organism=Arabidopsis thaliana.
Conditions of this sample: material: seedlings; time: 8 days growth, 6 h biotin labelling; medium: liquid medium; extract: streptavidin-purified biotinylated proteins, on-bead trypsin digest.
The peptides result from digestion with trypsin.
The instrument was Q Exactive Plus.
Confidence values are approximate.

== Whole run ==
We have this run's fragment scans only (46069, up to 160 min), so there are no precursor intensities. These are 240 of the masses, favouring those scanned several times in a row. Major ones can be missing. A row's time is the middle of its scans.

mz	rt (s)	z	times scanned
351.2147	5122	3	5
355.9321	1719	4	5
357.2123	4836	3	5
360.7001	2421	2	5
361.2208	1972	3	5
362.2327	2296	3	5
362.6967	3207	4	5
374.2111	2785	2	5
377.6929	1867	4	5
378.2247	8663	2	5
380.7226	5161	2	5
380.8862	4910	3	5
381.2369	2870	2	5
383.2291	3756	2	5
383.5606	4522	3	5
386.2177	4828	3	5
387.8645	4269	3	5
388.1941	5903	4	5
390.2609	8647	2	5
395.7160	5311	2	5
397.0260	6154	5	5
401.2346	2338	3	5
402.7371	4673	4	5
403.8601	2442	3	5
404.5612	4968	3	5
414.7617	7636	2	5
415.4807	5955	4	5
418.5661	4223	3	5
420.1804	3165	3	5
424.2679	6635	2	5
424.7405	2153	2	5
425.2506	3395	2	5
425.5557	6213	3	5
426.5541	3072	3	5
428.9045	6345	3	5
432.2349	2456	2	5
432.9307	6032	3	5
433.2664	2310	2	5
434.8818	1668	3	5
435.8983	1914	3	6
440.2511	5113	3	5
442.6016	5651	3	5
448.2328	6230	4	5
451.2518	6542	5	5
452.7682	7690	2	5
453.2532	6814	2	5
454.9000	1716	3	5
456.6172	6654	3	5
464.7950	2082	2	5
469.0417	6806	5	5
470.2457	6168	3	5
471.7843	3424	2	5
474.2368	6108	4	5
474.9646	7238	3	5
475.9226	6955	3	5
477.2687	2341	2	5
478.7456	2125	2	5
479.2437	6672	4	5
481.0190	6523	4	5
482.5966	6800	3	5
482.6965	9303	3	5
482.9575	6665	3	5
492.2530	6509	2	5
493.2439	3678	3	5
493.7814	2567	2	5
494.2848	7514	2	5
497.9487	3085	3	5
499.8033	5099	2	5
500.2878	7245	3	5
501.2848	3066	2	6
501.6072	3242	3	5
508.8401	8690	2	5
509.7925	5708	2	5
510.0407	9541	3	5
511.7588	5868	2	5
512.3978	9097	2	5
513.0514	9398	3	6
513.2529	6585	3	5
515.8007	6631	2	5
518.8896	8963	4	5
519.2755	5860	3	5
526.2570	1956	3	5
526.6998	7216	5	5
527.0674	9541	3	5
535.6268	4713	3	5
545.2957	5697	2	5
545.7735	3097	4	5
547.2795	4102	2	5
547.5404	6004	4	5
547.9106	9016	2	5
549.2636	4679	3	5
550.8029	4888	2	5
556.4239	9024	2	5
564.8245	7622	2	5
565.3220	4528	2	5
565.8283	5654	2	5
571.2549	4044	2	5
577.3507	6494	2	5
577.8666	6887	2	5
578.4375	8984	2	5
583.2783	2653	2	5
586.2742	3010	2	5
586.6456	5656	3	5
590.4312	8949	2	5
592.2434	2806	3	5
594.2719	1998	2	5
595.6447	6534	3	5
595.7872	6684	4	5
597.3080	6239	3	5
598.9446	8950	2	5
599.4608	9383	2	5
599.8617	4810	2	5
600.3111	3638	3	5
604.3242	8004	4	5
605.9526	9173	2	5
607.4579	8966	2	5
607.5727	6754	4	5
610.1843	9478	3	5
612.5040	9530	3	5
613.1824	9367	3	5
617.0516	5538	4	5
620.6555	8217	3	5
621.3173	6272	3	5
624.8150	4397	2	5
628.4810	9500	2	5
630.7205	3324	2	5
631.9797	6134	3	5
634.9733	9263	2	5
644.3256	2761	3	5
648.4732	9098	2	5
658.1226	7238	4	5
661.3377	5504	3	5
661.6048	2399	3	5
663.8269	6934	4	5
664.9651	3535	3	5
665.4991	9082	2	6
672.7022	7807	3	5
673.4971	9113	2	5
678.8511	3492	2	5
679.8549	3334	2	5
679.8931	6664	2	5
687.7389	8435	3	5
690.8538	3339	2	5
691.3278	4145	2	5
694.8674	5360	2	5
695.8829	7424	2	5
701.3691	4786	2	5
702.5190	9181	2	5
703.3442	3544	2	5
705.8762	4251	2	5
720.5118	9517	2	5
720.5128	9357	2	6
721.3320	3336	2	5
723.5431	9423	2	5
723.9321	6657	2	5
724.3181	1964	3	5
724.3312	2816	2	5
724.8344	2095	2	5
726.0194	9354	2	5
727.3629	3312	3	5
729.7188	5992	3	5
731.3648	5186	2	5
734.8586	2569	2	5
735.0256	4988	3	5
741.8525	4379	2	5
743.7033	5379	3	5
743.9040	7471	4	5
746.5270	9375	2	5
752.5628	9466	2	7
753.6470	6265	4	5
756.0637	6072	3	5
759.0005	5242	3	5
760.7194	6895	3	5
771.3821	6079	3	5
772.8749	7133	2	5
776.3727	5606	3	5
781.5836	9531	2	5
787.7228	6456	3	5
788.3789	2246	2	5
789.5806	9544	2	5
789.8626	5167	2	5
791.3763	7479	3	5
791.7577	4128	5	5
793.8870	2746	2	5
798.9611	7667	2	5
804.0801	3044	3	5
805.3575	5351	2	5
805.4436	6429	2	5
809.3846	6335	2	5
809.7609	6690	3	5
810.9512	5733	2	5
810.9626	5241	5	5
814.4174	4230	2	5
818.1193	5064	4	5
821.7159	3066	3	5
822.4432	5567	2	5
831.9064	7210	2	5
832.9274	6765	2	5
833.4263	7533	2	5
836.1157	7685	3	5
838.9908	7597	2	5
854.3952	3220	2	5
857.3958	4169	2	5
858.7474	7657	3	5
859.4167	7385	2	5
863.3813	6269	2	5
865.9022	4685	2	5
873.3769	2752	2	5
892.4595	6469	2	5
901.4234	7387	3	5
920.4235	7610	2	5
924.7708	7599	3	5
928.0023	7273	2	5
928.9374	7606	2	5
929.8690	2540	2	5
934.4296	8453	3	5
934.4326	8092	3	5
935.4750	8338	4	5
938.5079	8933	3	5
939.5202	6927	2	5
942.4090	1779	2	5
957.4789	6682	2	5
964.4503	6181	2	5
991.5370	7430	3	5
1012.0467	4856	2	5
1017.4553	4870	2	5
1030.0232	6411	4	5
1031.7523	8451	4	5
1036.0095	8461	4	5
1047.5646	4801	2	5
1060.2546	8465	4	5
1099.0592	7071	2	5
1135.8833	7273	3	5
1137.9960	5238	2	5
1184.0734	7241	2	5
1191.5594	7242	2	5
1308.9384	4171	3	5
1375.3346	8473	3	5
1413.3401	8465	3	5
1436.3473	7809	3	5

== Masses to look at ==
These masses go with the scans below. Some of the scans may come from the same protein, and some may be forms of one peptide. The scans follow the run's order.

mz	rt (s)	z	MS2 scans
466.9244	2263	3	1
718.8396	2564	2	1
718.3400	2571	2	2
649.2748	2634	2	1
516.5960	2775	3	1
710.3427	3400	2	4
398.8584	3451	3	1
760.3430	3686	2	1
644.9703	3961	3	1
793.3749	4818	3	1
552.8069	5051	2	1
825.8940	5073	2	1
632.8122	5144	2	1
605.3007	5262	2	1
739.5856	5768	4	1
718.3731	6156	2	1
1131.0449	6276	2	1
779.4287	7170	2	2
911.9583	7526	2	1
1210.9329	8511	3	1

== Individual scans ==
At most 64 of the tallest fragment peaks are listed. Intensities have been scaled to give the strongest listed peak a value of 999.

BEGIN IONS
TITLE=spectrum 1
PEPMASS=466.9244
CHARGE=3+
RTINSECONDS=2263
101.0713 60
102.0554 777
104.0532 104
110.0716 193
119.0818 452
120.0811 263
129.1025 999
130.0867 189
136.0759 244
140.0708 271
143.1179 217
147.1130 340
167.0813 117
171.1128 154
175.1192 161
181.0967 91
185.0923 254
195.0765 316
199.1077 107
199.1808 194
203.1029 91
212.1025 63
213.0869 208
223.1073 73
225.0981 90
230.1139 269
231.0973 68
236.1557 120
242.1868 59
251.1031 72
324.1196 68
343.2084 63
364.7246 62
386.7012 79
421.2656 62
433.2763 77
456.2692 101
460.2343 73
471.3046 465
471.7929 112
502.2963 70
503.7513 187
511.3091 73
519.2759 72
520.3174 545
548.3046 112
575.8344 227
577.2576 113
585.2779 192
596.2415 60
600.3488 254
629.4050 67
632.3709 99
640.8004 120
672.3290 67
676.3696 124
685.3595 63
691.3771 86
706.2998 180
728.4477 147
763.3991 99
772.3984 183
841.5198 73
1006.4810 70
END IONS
Ranking: {"ETEPTLKEPARK": "firm"}
Source protein: Similarity to heat shock protein (Q9FND5)
Matched peaks:
147.1130	y1
471.3046	y4
236.1557	y4 2+
600.3488	y5
728.4477	y6
364.7246	y6 2+
841.5198	y7
421.2656	y7 2+
471.7929	y8 2+
520.3174	y9 2+
231.0973	b2
129.1025	y1-H2O
130.0867	y1-NH3
511.3091	y9-H2O 2+
575.8344	y10-H2O 2+
213.0869	b2-H2O
102.0554	a1
203.1029	a2
Another precursor seems to contribute: TQYSFSHDASKK (3+), giving b2 230.1139, y4 433.2763, y5 548.3046, y6 685.3595, y7 772.3984

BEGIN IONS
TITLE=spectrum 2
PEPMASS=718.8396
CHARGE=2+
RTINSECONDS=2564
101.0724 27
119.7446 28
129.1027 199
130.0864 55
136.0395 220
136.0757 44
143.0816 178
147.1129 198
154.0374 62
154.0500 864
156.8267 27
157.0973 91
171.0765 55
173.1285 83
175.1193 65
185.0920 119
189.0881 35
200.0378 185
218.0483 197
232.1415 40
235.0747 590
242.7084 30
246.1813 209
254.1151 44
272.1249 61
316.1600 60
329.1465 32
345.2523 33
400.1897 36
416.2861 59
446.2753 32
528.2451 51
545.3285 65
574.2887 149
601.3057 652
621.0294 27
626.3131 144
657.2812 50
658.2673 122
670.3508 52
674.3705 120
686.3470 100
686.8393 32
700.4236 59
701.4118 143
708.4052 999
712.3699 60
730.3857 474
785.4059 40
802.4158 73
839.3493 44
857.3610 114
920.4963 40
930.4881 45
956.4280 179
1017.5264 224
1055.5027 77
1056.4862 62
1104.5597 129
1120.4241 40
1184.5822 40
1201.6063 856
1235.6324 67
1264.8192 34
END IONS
Ranking: {"SM(ox)PSSQQEEAVVK as its M+1 isotope": "firm"}
Source protein: AT5G64130 protein (MHJ24.11, A8MS32)
Matched peaks:
147.1129	y1
246.1813	y2
345.2523	y3
416.2861	y4
545.3285	y5
674.3705	y6
930.4881	y8
1017.5264	y9
1104.5597	y10
1201.6063	y11
601.3057	y11 2+
235.0747	b2
129.1027	y1-H2O
130.0864	y1-NH3
785.4059	y7-NH3
1184.5822	y11-NH3
171.0765	b2-CH4SO
254.1151	int(PSS-H2O)
272.1249	int(PSS)
528.2451	int(PSSQQ)
657.2812	int(PSSQQE)
101.0724	immonium Q

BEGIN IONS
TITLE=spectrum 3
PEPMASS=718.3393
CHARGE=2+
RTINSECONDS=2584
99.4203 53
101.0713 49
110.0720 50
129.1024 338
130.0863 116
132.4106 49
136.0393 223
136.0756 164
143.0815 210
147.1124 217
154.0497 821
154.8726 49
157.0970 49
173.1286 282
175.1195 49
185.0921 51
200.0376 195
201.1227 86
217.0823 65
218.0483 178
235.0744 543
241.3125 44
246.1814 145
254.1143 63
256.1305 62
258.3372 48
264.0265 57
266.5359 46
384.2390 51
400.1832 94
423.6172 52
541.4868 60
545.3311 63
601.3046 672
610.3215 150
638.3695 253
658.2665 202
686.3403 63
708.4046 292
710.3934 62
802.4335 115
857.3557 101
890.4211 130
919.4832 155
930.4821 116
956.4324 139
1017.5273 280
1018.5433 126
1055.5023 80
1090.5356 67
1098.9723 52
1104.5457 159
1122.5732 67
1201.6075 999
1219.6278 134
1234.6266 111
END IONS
Ranking: {"SM(ox)PSSQQEEAVVK": "firm"}
Source protein: AT5G64130 protein (MHJ24.11, A8MS32)
Matched peaks:
147.1124	y1
246.1814	y2
545.3311	y5
802.4335	y7
930.4821	y8
1017.5273	y9
1104.5457	y10
1201.6075	y11
601.3046	y11 2+
235.0744	b2
129.1024	y1-H2O
130.0863	y1-NH3
686.3403	prec-CH4SO 2+
400.1832	int(PSSQ)
101.0713	immonium Q

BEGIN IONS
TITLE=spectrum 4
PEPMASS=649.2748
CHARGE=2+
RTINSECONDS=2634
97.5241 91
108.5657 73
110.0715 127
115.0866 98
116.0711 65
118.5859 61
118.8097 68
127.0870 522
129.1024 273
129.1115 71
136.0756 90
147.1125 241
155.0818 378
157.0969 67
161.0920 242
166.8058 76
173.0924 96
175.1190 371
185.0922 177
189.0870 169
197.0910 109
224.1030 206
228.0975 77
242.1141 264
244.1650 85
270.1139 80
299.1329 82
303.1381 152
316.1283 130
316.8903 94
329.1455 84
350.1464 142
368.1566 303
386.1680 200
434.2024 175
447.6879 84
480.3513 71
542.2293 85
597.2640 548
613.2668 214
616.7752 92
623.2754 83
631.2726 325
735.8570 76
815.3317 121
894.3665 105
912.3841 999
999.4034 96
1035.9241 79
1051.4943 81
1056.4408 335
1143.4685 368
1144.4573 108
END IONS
Ranking: {"GPSGSPW(diox)YGSDR": "good"}
Source protein: Chlorophyll a-b binding protein 2, chloroplastic (LHCB1.1, P0CJ48) (or a close relative)
Matched peaks:
175.1190	y1
434.2024	y4
597.2640	y5
815.3317	y6
912.3841	y7
1056.4408	y9
1143.4685	y10
155.0818	b2
242.1141	b3
299.1329	b4
386.1680	b5
894.3665	y7-H2O
447.6879	y7-H2O 2+
224.1030	b3-H2O
368.1566	b5-H2O
127.0870	a2
157.0969	int(PS-CO)
185.0922	int(PS)
316.1283	int(PW(diox))
329.1455	int(PSGS)
136.0756	immonium Y

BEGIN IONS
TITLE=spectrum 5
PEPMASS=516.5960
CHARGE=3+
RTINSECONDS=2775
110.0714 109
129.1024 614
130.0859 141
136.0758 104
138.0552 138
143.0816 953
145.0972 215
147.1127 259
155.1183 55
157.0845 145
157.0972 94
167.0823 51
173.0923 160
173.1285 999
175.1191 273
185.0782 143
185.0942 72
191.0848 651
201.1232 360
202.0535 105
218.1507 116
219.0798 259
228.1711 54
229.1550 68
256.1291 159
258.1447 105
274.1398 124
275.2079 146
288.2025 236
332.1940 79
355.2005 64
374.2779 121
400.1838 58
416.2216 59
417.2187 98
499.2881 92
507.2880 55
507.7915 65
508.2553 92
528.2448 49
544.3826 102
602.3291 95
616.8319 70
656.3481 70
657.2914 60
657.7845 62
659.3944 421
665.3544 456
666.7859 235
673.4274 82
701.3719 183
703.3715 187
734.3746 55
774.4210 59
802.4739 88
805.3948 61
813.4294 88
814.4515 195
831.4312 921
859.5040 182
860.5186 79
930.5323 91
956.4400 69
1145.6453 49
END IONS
Ranking: {"SMPSSQQEEAVVKK": "firm"}
Source protein: AT5G64130 protein (MHJ24.11, A8MS32)
Matched peaks:
147.1127	y1
275.2079	y2
374.2779	y3
544.3826	y5
673.4274	y6
802.4739	y7
930.5323	y8
616.8319	y11 2+
665.3544	y12 2+
219.0798	b2
129.1024	y1-H2O
130.0859	y1-NH3
656.3481	y12-H2O 2+
191.0848	a2
400.1838	int(PSSQ)
528.2448	int(PSSQQ)
Another precursor seems to contribute: TVGATALNER (2+), giving y1 175.1191, b2 201.1232, b3 258.1447, y5 602.3291, y6 703.3715, y8 831.4312

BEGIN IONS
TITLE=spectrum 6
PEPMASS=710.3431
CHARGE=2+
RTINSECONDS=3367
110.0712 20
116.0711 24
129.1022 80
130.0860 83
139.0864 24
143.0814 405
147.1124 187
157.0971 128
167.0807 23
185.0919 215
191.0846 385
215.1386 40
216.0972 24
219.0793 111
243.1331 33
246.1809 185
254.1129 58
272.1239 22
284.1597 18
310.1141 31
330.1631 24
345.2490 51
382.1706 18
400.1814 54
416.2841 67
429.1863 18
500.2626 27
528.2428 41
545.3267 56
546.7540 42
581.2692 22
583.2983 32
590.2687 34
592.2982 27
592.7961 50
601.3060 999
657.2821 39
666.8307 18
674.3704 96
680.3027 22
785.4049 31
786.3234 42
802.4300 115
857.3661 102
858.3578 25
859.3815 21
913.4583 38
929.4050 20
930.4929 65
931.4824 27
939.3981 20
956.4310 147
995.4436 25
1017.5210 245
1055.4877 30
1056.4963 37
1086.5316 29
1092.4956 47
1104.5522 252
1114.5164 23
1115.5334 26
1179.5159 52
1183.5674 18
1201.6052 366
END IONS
Relative to scan 3, this peptide measures about 15.99 Da lighter. The peaks in common include that scan's y2, y5, y7, y8, y9, y10, y11 and y11 2+. Shifted by that mass: that scan's b2 to 219.0793.
Ranking: {"SMPSSQQEEAVVK": "firm"}
Source protein: AT5G64130 protein (MHJ24.11, A8MS32)
Matched peaks:
147.1124	y1
246.1809	y2
345.2490	y3
416.2841	y4
545.3267	y5
674.3704	y6
802.4300	y7
930.4929	y8
1017.5210	y9
1104.5522	y10
1201.6052	y11
601.3060	y11 2+
666.8307	y12 2+
219.0793	b2
129.1022	y1-H2O
130.0860	y1-NH3
785.4049	y7-NH3
913.4583	y8-NH3
500.2626	y9-H2O 2+
1086.5316	y10-H2O
592.2982	y11-H2O 2+
592.7961	y11-NH3 2+
191.0846	a2
157.0971	int(PS-CO)
167.0807	int(PS-H2O)
185.0919	int(PS)
216.0972	int(SQ)
254.1129	int(PSS-H2O)
272.1239	int(PSS)
400.1814	int(PSSQ)
528.2428	int(PSSQQ)
657.2821	int(PSSQQE)

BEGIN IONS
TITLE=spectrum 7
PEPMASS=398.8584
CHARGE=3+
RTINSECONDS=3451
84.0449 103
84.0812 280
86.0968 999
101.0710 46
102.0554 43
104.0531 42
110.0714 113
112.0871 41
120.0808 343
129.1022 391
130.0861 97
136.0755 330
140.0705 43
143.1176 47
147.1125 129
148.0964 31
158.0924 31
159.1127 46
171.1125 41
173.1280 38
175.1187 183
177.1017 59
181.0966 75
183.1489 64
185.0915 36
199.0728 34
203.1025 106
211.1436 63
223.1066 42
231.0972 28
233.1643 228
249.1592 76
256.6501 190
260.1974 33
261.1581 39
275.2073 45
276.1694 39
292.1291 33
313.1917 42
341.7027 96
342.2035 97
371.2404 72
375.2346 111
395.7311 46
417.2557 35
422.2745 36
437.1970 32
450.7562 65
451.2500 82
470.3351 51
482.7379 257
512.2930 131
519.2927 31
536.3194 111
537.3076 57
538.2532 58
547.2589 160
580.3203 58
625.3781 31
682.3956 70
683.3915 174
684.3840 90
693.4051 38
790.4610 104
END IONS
Ranking: {"TELREEMMR": "good"}
Source protein: Alpha-glucan water dikinase 1, chloroplastic (GWD1, Q9SAC6)
Matched peaks:
175.1187	y1
437.1970	y3
482.7379	y7 2+
547.2589	y8 2+
231.0972	b2
158.0924	y1-NH3
538.2532	y8-H2O 2+
203.1025	a2
84.0449	immonium E-H2O
86.0968	immonium L/I
102.0554	immonium E
104.0531	immonium M
112.0871	immonium R-NH3

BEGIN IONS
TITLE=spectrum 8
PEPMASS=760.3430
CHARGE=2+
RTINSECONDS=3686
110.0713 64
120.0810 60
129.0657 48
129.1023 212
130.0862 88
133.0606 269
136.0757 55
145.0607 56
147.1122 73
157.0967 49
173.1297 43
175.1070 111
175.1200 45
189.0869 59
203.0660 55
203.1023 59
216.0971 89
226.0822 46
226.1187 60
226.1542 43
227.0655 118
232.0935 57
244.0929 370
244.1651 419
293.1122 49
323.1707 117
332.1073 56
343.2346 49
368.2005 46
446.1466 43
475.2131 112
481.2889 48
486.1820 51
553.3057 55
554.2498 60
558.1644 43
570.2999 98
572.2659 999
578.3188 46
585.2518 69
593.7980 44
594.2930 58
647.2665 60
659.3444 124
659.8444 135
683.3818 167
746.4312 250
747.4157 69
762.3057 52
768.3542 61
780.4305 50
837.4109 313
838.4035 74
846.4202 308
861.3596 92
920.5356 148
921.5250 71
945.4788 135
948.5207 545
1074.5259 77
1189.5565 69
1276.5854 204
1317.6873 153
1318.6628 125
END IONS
Ranking: {"DQSDEVSADETVPK": "firm"}
Source protein: Similarity to heat shock protein (Q9FND5)
Matched peaks:
147.1122	y1
244.1651	y2
343.2346	y3
846.4202	y8
945.4788	y9
1074.5259	y10
1189.5565	y11
1276.5854	y12
244.0929	b2
446.1466	b4
129.1023	y1-H2O
130.0862	y1-NH3
226.1542	y2-H2O
226.0822	b2-H2O
227.0655	b2-NH3
558.1644	b5-NH3
216.0971	a2
332.1073	int(SDE)

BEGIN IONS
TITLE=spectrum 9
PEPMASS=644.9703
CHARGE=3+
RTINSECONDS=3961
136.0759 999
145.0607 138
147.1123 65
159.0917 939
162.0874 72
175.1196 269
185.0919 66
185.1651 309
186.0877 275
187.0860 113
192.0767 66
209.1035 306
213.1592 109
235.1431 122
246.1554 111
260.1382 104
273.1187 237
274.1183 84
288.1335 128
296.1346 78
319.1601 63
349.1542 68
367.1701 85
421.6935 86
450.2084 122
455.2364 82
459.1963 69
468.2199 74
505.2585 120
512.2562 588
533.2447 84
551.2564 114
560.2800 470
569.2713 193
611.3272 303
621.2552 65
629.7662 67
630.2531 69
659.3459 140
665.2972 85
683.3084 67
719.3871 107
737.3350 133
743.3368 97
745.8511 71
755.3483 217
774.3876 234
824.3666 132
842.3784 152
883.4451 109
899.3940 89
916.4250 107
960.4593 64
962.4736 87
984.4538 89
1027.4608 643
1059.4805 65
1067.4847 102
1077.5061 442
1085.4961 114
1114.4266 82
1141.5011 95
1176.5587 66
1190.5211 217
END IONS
Ranking: not identified

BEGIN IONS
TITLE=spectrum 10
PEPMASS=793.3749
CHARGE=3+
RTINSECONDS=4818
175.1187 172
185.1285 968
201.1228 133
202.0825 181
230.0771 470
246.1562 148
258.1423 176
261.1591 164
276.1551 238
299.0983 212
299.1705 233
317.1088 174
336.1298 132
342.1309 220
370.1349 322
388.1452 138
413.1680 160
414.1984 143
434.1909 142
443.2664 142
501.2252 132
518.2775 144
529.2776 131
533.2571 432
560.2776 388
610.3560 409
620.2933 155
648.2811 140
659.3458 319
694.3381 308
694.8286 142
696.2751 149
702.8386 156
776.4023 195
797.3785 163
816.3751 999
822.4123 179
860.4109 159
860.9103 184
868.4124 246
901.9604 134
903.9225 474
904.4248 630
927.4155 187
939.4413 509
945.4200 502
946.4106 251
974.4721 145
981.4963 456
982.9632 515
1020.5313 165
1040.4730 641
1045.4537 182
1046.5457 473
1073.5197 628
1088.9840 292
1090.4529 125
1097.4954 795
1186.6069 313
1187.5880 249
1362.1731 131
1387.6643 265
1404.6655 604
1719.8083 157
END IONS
Ranking: {"AINDSASSEVSMIKEPADQEEK": "firm"}
Source protein: Similarity to heat shock protein (Q9FND5)
Matched peaks:
276.1551	y2
533.2571	y4
648.2811	y5
816.3751	y7
945.4200	y8
1073.5197	y9
1186.6069	y10
1404.6655	y12
702.8386	y12 2+
1719.8083	y15
860.4109	y15 2+
903.9225	y16 2+
939.4413	y17 2+
982.9632	y18 2+
1040.4730	y19 2+
1097.4954	y20 2+
185.1285	b2
299.1705	b3
414.1984	b4
501.2252	b5
258.1423	y2-H2O
927.4155	y8-H2O
1088.9840	y20-NH3 2+
202.0825	int(ND-CO)
230.0771	int(ND)
299.0983	int(NDS-H2O)
317.1088	int(NDS)
388.1452	int(NDSA)
413.1680	int(EPAD)
860.9103	y15 2+ isotope
904.4248	y16 2+ isotope

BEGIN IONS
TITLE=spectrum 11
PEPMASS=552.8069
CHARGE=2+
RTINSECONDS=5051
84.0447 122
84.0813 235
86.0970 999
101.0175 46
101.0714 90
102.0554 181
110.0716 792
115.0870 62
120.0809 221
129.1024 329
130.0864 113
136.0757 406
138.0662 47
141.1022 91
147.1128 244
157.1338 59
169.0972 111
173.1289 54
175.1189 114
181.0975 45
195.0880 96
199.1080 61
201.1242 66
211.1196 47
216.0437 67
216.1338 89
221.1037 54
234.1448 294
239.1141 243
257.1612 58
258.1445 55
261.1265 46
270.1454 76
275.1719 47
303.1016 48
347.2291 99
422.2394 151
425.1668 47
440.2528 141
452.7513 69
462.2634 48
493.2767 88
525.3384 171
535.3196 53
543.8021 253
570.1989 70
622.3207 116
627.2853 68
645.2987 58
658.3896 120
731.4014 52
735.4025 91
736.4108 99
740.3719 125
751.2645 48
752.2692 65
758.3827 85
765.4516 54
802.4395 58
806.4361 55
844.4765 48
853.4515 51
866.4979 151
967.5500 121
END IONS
Ranking: {"HTTFASLLSK": "firm"}
Source protein: AT4g05150/C17L7_70 (At4g05150, Q940N7)
Matched peaks:
147.1128	y1
234.1448	y2
347.2291	y3
765.4516	y7
866.4979	y8
967.5500	y9
239.1141	b2
645.2987	b6
758.3827	b7
129.1024	y1-H2O
130.0864	y1-NH3
216.1338	y2-H2O
221.1037	b2-H2O
627.2853	b6-H2O
740.3719	b7-H2O
853.4515	b8-H2O
211.1196	a2
543.8021	prec-H2O 2+
173.1289	int(SL-CO)
201.1242	int(SL)
84.0813	immonium K-NH3
86.0970	immonium L/I
110.0716	immonium H
120.0809	immonium F

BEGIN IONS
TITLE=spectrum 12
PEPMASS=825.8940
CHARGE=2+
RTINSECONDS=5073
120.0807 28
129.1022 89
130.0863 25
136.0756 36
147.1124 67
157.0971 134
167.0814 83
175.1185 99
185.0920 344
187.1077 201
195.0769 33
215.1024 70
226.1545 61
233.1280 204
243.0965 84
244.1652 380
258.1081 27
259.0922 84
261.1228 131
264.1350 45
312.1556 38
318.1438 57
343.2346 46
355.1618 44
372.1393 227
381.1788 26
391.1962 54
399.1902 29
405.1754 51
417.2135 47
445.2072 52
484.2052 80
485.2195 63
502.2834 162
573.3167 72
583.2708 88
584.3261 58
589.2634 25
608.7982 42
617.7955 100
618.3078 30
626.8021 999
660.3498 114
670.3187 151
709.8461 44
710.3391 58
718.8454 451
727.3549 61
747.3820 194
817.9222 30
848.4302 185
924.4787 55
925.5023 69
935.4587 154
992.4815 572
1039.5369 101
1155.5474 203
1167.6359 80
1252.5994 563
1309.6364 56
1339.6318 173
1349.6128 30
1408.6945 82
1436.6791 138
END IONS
Ranking: {"DVPSPYGSTSSAPVMR": "firm"}
Source protein: AT4g05150/C17L7_70 (At4g05150, Q940N7)
Matched peaks:
175.1185	y1
502.2834	y4
573.3167	y5
660.3498	y6
747.3820	y7
848.4302	y8
935.4587	y9
992.4815	y10
1155.5474	y11
1252.5994	y12
626.8021	y12 2+
1339.6318	y13
670.3187	y13 2+
1436.6791	y14
718.8454	y14 2+
215.1024	b2
312.1556	b3
399.1902	b4
617.7955	y12-H2O 2+
709.8461	y14-H2O 2+
710.3391	y14-NH3 2+
381.1788	b4-H2O
187.1077	a2
157.0971	int(PS-CO)
167.0814	int(PS-H2O)
185.0920	int(PS)
233.1280	int(PY-CO)
261.1228	int(PY)
318.1438	int(PYG)
405.1754	int(SPYG)
445.2072	int(PSPY)
589.2634	int(PSPYGS)
136.0756	immonium Y

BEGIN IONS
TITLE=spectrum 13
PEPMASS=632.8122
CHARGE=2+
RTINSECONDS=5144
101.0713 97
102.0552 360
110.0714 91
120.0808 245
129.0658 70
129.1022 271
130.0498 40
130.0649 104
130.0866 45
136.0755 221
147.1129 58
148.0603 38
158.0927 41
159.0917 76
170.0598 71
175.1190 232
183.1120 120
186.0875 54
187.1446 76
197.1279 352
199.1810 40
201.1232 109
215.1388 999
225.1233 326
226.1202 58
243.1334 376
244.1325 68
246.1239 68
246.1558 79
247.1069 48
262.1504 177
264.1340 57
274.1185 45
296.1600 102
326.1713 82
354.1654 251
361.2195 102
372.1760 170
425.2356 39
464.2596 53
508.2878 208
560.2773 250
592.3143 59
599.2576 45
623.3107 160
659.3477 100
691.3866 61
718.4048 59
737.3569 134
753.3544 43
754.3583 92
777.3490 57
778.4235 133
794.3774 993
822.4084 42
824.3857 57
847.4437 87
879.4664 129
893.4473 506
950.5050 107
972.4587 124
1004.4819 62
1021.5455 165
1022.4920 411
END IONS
Ranking: {"ELEVGNDFVSR": "firm"}
Source protein: Similarity to heat shock protein (Q9FND5)
Matched peaks:
175.1190	y1
262.1504	y2
361.2195	y3
508.2878	y4
623.3107	y5
737.3569	y6
794.3774	y7
893.4473	y8
1022.4920	y9
243.1334	b2
372.1760	b3
158.0927	y1-NH3
777.3490	y7-NH3
1004.4819	y9-H2O
225.1233	b2-H2O
354.1654	b3-H2O
102.0552	a1
215.1388	a2
120.0808	immonium F

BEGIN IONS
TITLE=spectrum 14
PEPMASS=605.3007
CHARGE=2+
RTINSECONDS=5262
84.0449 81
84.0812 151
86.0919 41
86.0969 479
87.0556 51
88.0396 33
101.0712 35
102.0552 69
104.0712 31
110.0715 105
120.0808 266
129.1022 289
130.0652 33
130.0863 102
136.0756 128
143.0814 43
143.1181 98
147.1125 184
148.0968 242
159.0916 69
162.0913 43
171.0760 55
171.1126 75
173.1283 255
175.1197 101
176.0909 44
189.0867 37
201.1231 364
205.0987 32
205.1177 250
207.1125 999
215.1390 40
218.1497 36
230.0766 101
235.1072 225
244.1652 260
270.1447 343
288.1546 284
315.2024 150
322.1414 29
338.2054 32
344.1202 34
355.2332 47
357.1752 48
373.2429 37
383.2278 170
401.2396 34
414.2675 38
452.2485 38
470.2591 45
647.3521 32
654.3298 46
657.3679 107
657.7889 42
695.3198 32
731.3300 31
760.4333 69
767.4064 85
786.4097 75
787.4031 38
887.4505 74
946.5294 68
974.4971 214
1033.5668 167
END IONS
Ranking: {"DNNVIMAYAAK": "good"}
Source protein: ZFYVE26-like TPR repeats domain-containing protein (C24_LOCUS8816, A0A5S9X165)
Matched peaks:
147.1125	y1
218.1497	y2
452.2485	y4
654.3298	y6
767.4064	y7
230.0766	b2
344.1202	b3
129.1022	y1-H2O
130.0863	y1-NH3
201.1231	y2-NH3
88.0396	a1
84.0812	immonium K-NH3
86.0969	immonium L/I
87.0556	immonium N
136.0756	immonium Y
Another precursor seems to contribute: SFSTEGWVAPK (2+), giving b2 235.1072, y2 244.1652, y3 315.2024, b3 322.1414, y4 414.2675, y6 657.3679, y7 786.4097, y9 974.4971

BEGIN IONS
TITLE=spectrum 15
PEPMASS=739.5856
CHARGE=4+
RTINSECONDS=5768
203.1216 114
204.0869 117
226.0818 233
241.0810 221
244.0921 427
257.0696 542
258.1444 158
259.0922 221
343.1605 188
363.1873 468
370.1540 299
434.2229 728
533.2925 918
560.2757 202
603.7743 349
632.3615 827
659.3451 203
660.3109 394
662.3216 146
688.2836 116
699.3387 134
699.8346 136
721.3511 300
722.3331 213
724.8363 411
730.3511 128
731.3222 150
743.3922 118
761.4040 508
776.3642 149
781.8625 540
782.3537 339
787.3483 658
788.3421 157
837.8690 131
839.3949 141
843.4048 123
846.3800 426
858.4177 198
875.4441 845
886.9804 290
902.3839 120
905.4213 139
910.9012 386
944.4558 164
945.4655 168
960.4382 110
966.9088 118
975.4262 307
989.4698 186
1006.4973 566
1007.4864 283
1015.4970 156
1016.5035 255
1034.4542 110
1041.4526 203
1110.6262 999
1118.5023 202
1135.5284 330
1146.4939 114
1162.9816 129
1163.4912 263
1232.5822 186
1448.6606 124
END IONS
Ranking: {"DGEKEEVPHNALENEEEMNEVVASEK": "firm"}
Source protein: Similarity to heat shock protein (Q9FND5)
Matched peaks:
363.1873	y3
434.2229	y4
533.2925	y5
632.3615	y6
761.4040	y7
875.4441	y8
1006.4973	y9
1135.5284	y10
688.2836	b6
787.3483	b7
603.7743	b11 2+
660.3109	b12 2+
1448.6606	b13
724.8363	b13 2+
781.8625	b14 2+
846.3800	b15 2+
910.9012	b16 2+
975.4262	b17 2+
258.1444	y2-H2O
743.3922	y7-H2O
858.4177	y8-NH3
989.4698	y9-NH3
1118.5023	y10-NH3
837.8690	b15-NH3 2+
902.3839	b16-NH3 2+
966.9088	b17-NH3 2+
226.0818	int(EN-H2O)
241.0810	int(EE-H2O)
244.0921	int(EN)
259.0922	int(EE)
343.1605	int(NEV)
662.3216	int(PHNALE)

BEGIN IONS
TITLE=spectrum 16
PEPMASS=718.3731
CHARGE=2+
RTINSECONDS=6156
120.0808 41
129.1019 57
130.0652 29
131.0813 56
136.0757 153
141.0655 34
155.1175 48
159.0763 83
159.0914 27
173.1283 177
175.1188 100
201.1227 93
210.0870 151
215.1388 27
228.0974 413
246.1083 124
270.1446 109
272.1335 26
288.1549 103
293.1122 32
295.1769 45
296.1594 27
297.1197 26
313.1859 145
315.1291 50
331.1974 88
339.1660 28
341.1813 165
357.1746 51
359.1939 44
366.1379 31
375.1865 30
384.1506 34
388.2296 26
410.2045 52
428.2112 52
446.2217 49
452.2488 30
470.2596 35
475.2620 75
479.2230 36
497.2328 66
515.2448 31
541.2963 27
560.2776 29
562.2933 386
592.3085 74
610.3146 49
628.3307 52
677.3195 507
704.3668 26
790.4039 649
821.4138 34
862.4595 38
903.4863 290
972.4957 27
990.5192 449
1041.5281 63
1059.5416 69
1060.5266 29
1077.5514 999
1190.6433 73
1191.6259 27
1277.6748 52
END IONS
Ranking: {"ASSISSLLDSSVNR": "firm"}
Source protein: AT4g05150/C17L7_70 (At4g05150, Q940N7)
Matched peaks:
175.1188	y1
388.2296	y3
475.2620	y4
562.2933	y5
677.3195	y6
790.4039	y7
903.4863	y8
452.2488	y8 2+
990.5192	y9
1077.5514	y10
1190.6433	y11
1277.6748	y12
159.0763	b2
246.1083	b3
359.1939	b4
446.2217	b5
272.1335	y2-NH3
1059.5416	y10-H2O
1060.5266	y10-NH3
141.0655	b2-H2O
228.0974	b3-H2O
341.1813	b4-H2O
428.2112	b5-H2O
515.2448	b6-H2O
628.3307	b7-H2O
131.0813	a2
331.1974	a4
173.1283	int(SI-CO)
201.1227	int(SI)
270.1446	int(SSI-H2O)
288.1549	int(SSI)
375.1865	int(SSIS)

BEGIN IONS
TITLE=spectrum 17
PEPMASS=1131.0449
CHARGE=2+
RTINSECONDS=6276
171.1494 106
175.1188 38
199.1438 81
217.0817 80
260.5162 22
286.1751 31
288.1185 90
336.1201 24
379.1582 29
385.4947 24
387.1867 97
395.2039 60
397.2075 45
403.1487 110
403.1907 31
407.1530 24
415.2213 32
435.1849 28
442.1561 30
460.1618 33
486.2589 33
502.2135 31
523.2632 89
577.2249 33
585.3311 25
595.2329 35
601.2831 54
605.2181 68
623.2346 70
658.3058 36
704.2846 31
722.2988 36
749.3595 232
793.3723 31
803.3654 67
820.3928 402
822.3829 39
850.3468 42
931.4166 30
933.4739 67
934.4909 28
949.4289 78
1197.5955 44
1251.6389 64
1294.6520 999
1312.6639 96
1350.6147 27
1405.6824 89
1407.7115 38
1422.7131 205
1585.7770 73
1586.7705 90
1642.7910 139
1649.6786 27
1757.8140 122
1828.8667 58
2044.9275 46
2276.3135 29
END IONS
Ranking: unknown

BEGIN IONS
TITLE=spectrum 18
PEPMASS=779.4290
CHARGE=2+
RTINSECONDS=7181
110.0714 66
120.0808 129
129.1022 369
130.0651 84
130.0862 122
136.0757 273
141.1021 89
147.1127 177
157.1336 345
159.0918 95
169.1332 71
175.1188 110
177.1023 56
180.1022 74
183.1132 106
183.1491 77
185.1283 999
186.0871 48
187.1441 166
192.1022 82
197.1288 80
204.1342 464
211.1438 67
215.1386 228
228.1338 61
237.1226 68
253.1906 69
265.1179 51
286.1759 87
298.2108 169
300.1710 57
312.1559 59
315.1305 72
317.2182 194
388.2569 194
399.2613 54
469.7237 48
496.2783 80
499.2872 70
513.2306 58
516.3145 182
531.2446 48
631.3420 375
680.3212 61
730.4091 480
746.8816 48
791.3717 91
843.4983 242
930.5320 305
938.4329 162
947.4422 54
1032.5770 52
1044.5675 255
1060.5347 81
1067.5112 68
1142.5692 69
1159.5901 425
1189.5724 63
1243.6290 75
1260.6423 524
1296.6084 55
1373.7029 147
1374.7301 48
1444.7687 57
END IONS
Ranking: {"IALTDNSIVDQALGK": "firm"}
Source protein: Large ribosomal subunit protein uL30x (RPL7C, P60039)
Matched peaks:
147.1127	y1
204.1342	y2
317.2182	y3
388.2569	y4
516.3145	y5
631.3420	y6
730.4091	y7
843.4983	y8
930.5320	y9
1044.5675	y10
1159.5901	y11
1260.6423	y12
1444.7687	y14
185.1283	b2
298.2108	b3
399.2613	b4
129.1022	y1-H2O
130.0862	y1-NH3
499.2872	y5-NH3
1142.5692	y11-NH3
1243.6290	y12-NH3
496.2783	b5-H2O
157.1336	a2
187.1441	int(LT-CO)
197.1288	int(LT-H2O)
215.1386	int(LT)
286.1759	int(ALT)
315.1305	int(DQA)

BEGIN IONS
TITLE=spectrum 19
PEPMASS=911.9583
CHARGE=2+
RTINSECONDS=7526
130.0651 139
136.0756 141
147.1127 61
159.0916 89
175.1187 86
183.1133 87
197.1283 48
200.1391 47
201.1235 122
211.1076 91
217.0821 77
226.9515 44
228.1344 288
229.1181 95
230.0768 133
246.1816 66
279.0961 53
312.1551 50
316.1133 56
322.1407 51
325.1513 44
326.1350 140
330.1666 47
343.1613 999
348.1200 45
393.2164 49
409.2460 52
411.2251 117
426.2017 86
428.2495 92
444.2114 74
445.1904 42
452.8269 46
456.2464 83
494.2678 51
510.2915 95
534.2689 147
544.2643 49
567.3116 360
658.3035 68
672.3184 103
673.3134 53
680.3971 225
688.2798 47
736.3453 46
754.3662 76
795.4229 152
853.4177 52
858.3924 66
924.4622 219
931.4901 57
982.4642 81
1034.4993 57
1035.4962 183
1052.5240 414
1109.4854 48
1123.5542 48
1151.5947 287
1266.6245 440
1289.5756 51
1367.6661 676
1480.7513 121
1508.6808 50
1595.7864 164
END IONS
Ranking: {"LNDLTDVQEDIGTYVK": "firm"}
Source protein: Similarity to heat shock protein (Q9FND5)
Matched peaks:
147.1127	y1
246.1816	y2
409.2460	y3
510.2915	y4
567.3116	y5
680.3971	y6
795.4229	y7
924.4622	y8
1052.5240	y9
1151.5947	y10
1266.6245	y11
1367.6661	y12
1480.7513	y13
1595.7864	y14
228.1344	b2
343.1613	b3
456.2464	b4
672.3184	b6
1035.4962	y9-NH3
211.1076	b2-NH3
325.1513	b3-H2O
326.1350	b3-NH3
754.3662	b7-NH3
200.1391	a2
428.2495	a4
201.1235	int(DL-CO)
217.0821	int(TD)
229.1181	int(DL)
230.0768	int(ND)
312.1551	int(DLT-H2O)
322.1407	int(GTY)
330.1666	int(DLT)
444.2114	int(NDLT)
445.1904	int(DLTD)
136.0756	immonium Y

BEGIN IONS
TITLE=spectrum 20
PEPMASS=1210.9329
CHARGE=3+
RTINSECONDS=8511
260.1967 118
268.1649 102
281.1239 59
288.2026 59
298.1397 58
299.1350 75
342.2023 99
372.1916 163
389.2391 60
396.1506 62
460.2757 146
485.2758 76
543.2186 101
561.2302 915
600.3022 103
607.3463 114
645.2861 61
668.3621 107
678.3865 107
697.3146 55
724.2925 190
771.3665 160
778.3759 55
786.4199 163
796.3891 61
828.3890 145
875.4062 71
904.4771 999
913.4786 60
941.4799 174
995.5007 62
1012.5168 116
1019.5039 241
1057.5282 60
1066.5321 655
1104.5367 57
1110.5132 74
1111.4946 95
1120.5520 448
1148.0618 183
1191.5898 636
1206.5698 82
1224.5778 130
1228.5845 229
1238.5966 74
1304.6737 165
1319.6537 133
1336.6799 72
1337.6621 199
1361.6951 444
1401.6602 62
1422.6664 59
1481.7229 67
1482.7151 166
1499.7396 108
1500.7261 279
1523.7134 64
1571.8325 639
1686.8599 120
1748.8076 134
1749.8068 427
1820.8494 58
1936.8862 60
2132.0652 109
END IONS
Ranking: {"VAGNGPLGEAEDLLYPGGSFDPLGLATDPEAFAELK": "good"}
Source protein: Chlorophyll a-b binding protein 2, chloroplastic (LHCB1.1, P0CJ48) (or a close relative)
Matched peaks:
260.1967	y2
389.2391	y3
460.2757	y4
607.3463	y5
678.3865	y6
904.4771	y8
1019.5039	y9
1120.5520	y10
1191.5898	y11
1304.6737	y12
1361.6951	y13
1571.8325	y15
786.4199	y15 2+
1686.8599	y16
2132.0652	y21
1066.5321	y21 2+
1148.0618	y22 2+
1110.5132	b12
1336.6799	b14
1499.7396	b15
1057.5282	y21-H2O 2+
778.3759	b9-NH3
1206.5698	b13-NH3
1319.6537	b14-NH3
1481.7229	b15-H2O
1482.7151	b15-NH3
268.1649	int(GPL)
298.1397	int(PEA)
299.1350	int(PGGS)
342.2023	int(DLL)
561.2302	int(PGGSFD)
645.2861	int(PEAFAE)

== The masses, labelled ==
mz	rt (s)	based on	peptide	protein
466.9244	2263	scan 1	ETEPTLKEPARK	Similarity to heat shock protein (Q9FND5)
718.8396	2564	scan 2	SM(ox)PSSQQEEAVVK as its M+1 isotope	MHJ24.11
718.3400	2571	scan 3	SM(ox)PSSQQEEAVVK	MHJ24.11
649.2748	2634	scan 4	GPSGSPW(diox)YGSDR	LHCB1.1 (or a close relative)
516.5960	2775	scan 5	SMPSSQQEEAVVKK	MHJ24.11
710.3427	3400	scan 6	SMPSSQQEEAVVK	MHJ24.11
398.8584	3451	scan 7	TELREEMMR	GWD1
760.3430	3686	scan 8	DQSDEVSADETVPK	Similarity to heat shock protein (Q9FND5)
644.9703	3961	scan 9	unlabelled	-
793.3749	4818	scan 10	AINDSASSEVSMIKEPADQEEK	Similarity to heat shock protein (Q9FND5)
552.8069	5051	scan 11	HTTFASLLSK	AT4g05150/C17L7_70 (Q940N7)
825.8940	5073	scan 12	DVPSPYGSTSSAPVMR	AT4g05150/C17L7_70 (Q940N7)
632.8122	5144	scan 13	ELEVGNDFVSR	Similarity to heat shock protein (Q9FND5)
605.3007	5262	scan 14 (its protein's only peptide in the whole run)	DNNVIMAYAAK	ZFYVE26-like TPR repeats domain-containing protein (A0A5S9X165) (rests on one peptide)
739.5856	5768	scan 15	DGEKEEVPHNALENEEEMNEVVASEK	Similarity to heat shock protein (Q9FND5)
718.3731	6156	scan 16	ASSISSLLDSSVNR	AT4g05150/C17L7_70 (Q940N7)
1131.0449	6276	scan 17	unlabelled	-
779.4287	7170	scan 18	IALTDNSIVDQALGK	RPL7C
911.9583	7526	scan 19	LNDLTDVQEDIGTYVK	Similarity to heat shock protein (Q9FND5)
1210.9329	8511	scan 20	VAGNGPLGEAEDLLYPGGSFDPLGLATDPEAFAELK	LHCB1.1 (or a close relative)

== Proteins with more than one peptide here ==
- Scans 1, 8, 10, 13, 15 and 19: 6 peptides of Similarity to heat shock protein (Q9FND5). These scans cover residues 2229-2250, 2426-2462, 2502-2515, 2620-2635 and 2811-2822 of its 2910 residues.
- Scans 2, 3, 5 and 6: 2 peptides of AT5G64130 protein (MHJ24.11, A8MS32). These scans cover residues 20-33 of its 140 residues.
- Scans 4 and 20: 2 peptides of Chlorophyll a-b binding protein 2, chloroplastic (LHCB1.1, P0CJ48). These scans cover residues 44-55 and 177-212 of its 267 residues. Each could also come from a close relative.
- Scans 11, 12 and 16: 3 peptides of AT4g05150/C17L7_70 (At4g05150, Q940N7). These scans cover residues 93-102, 175-188 and 274-289 of its 477 residues.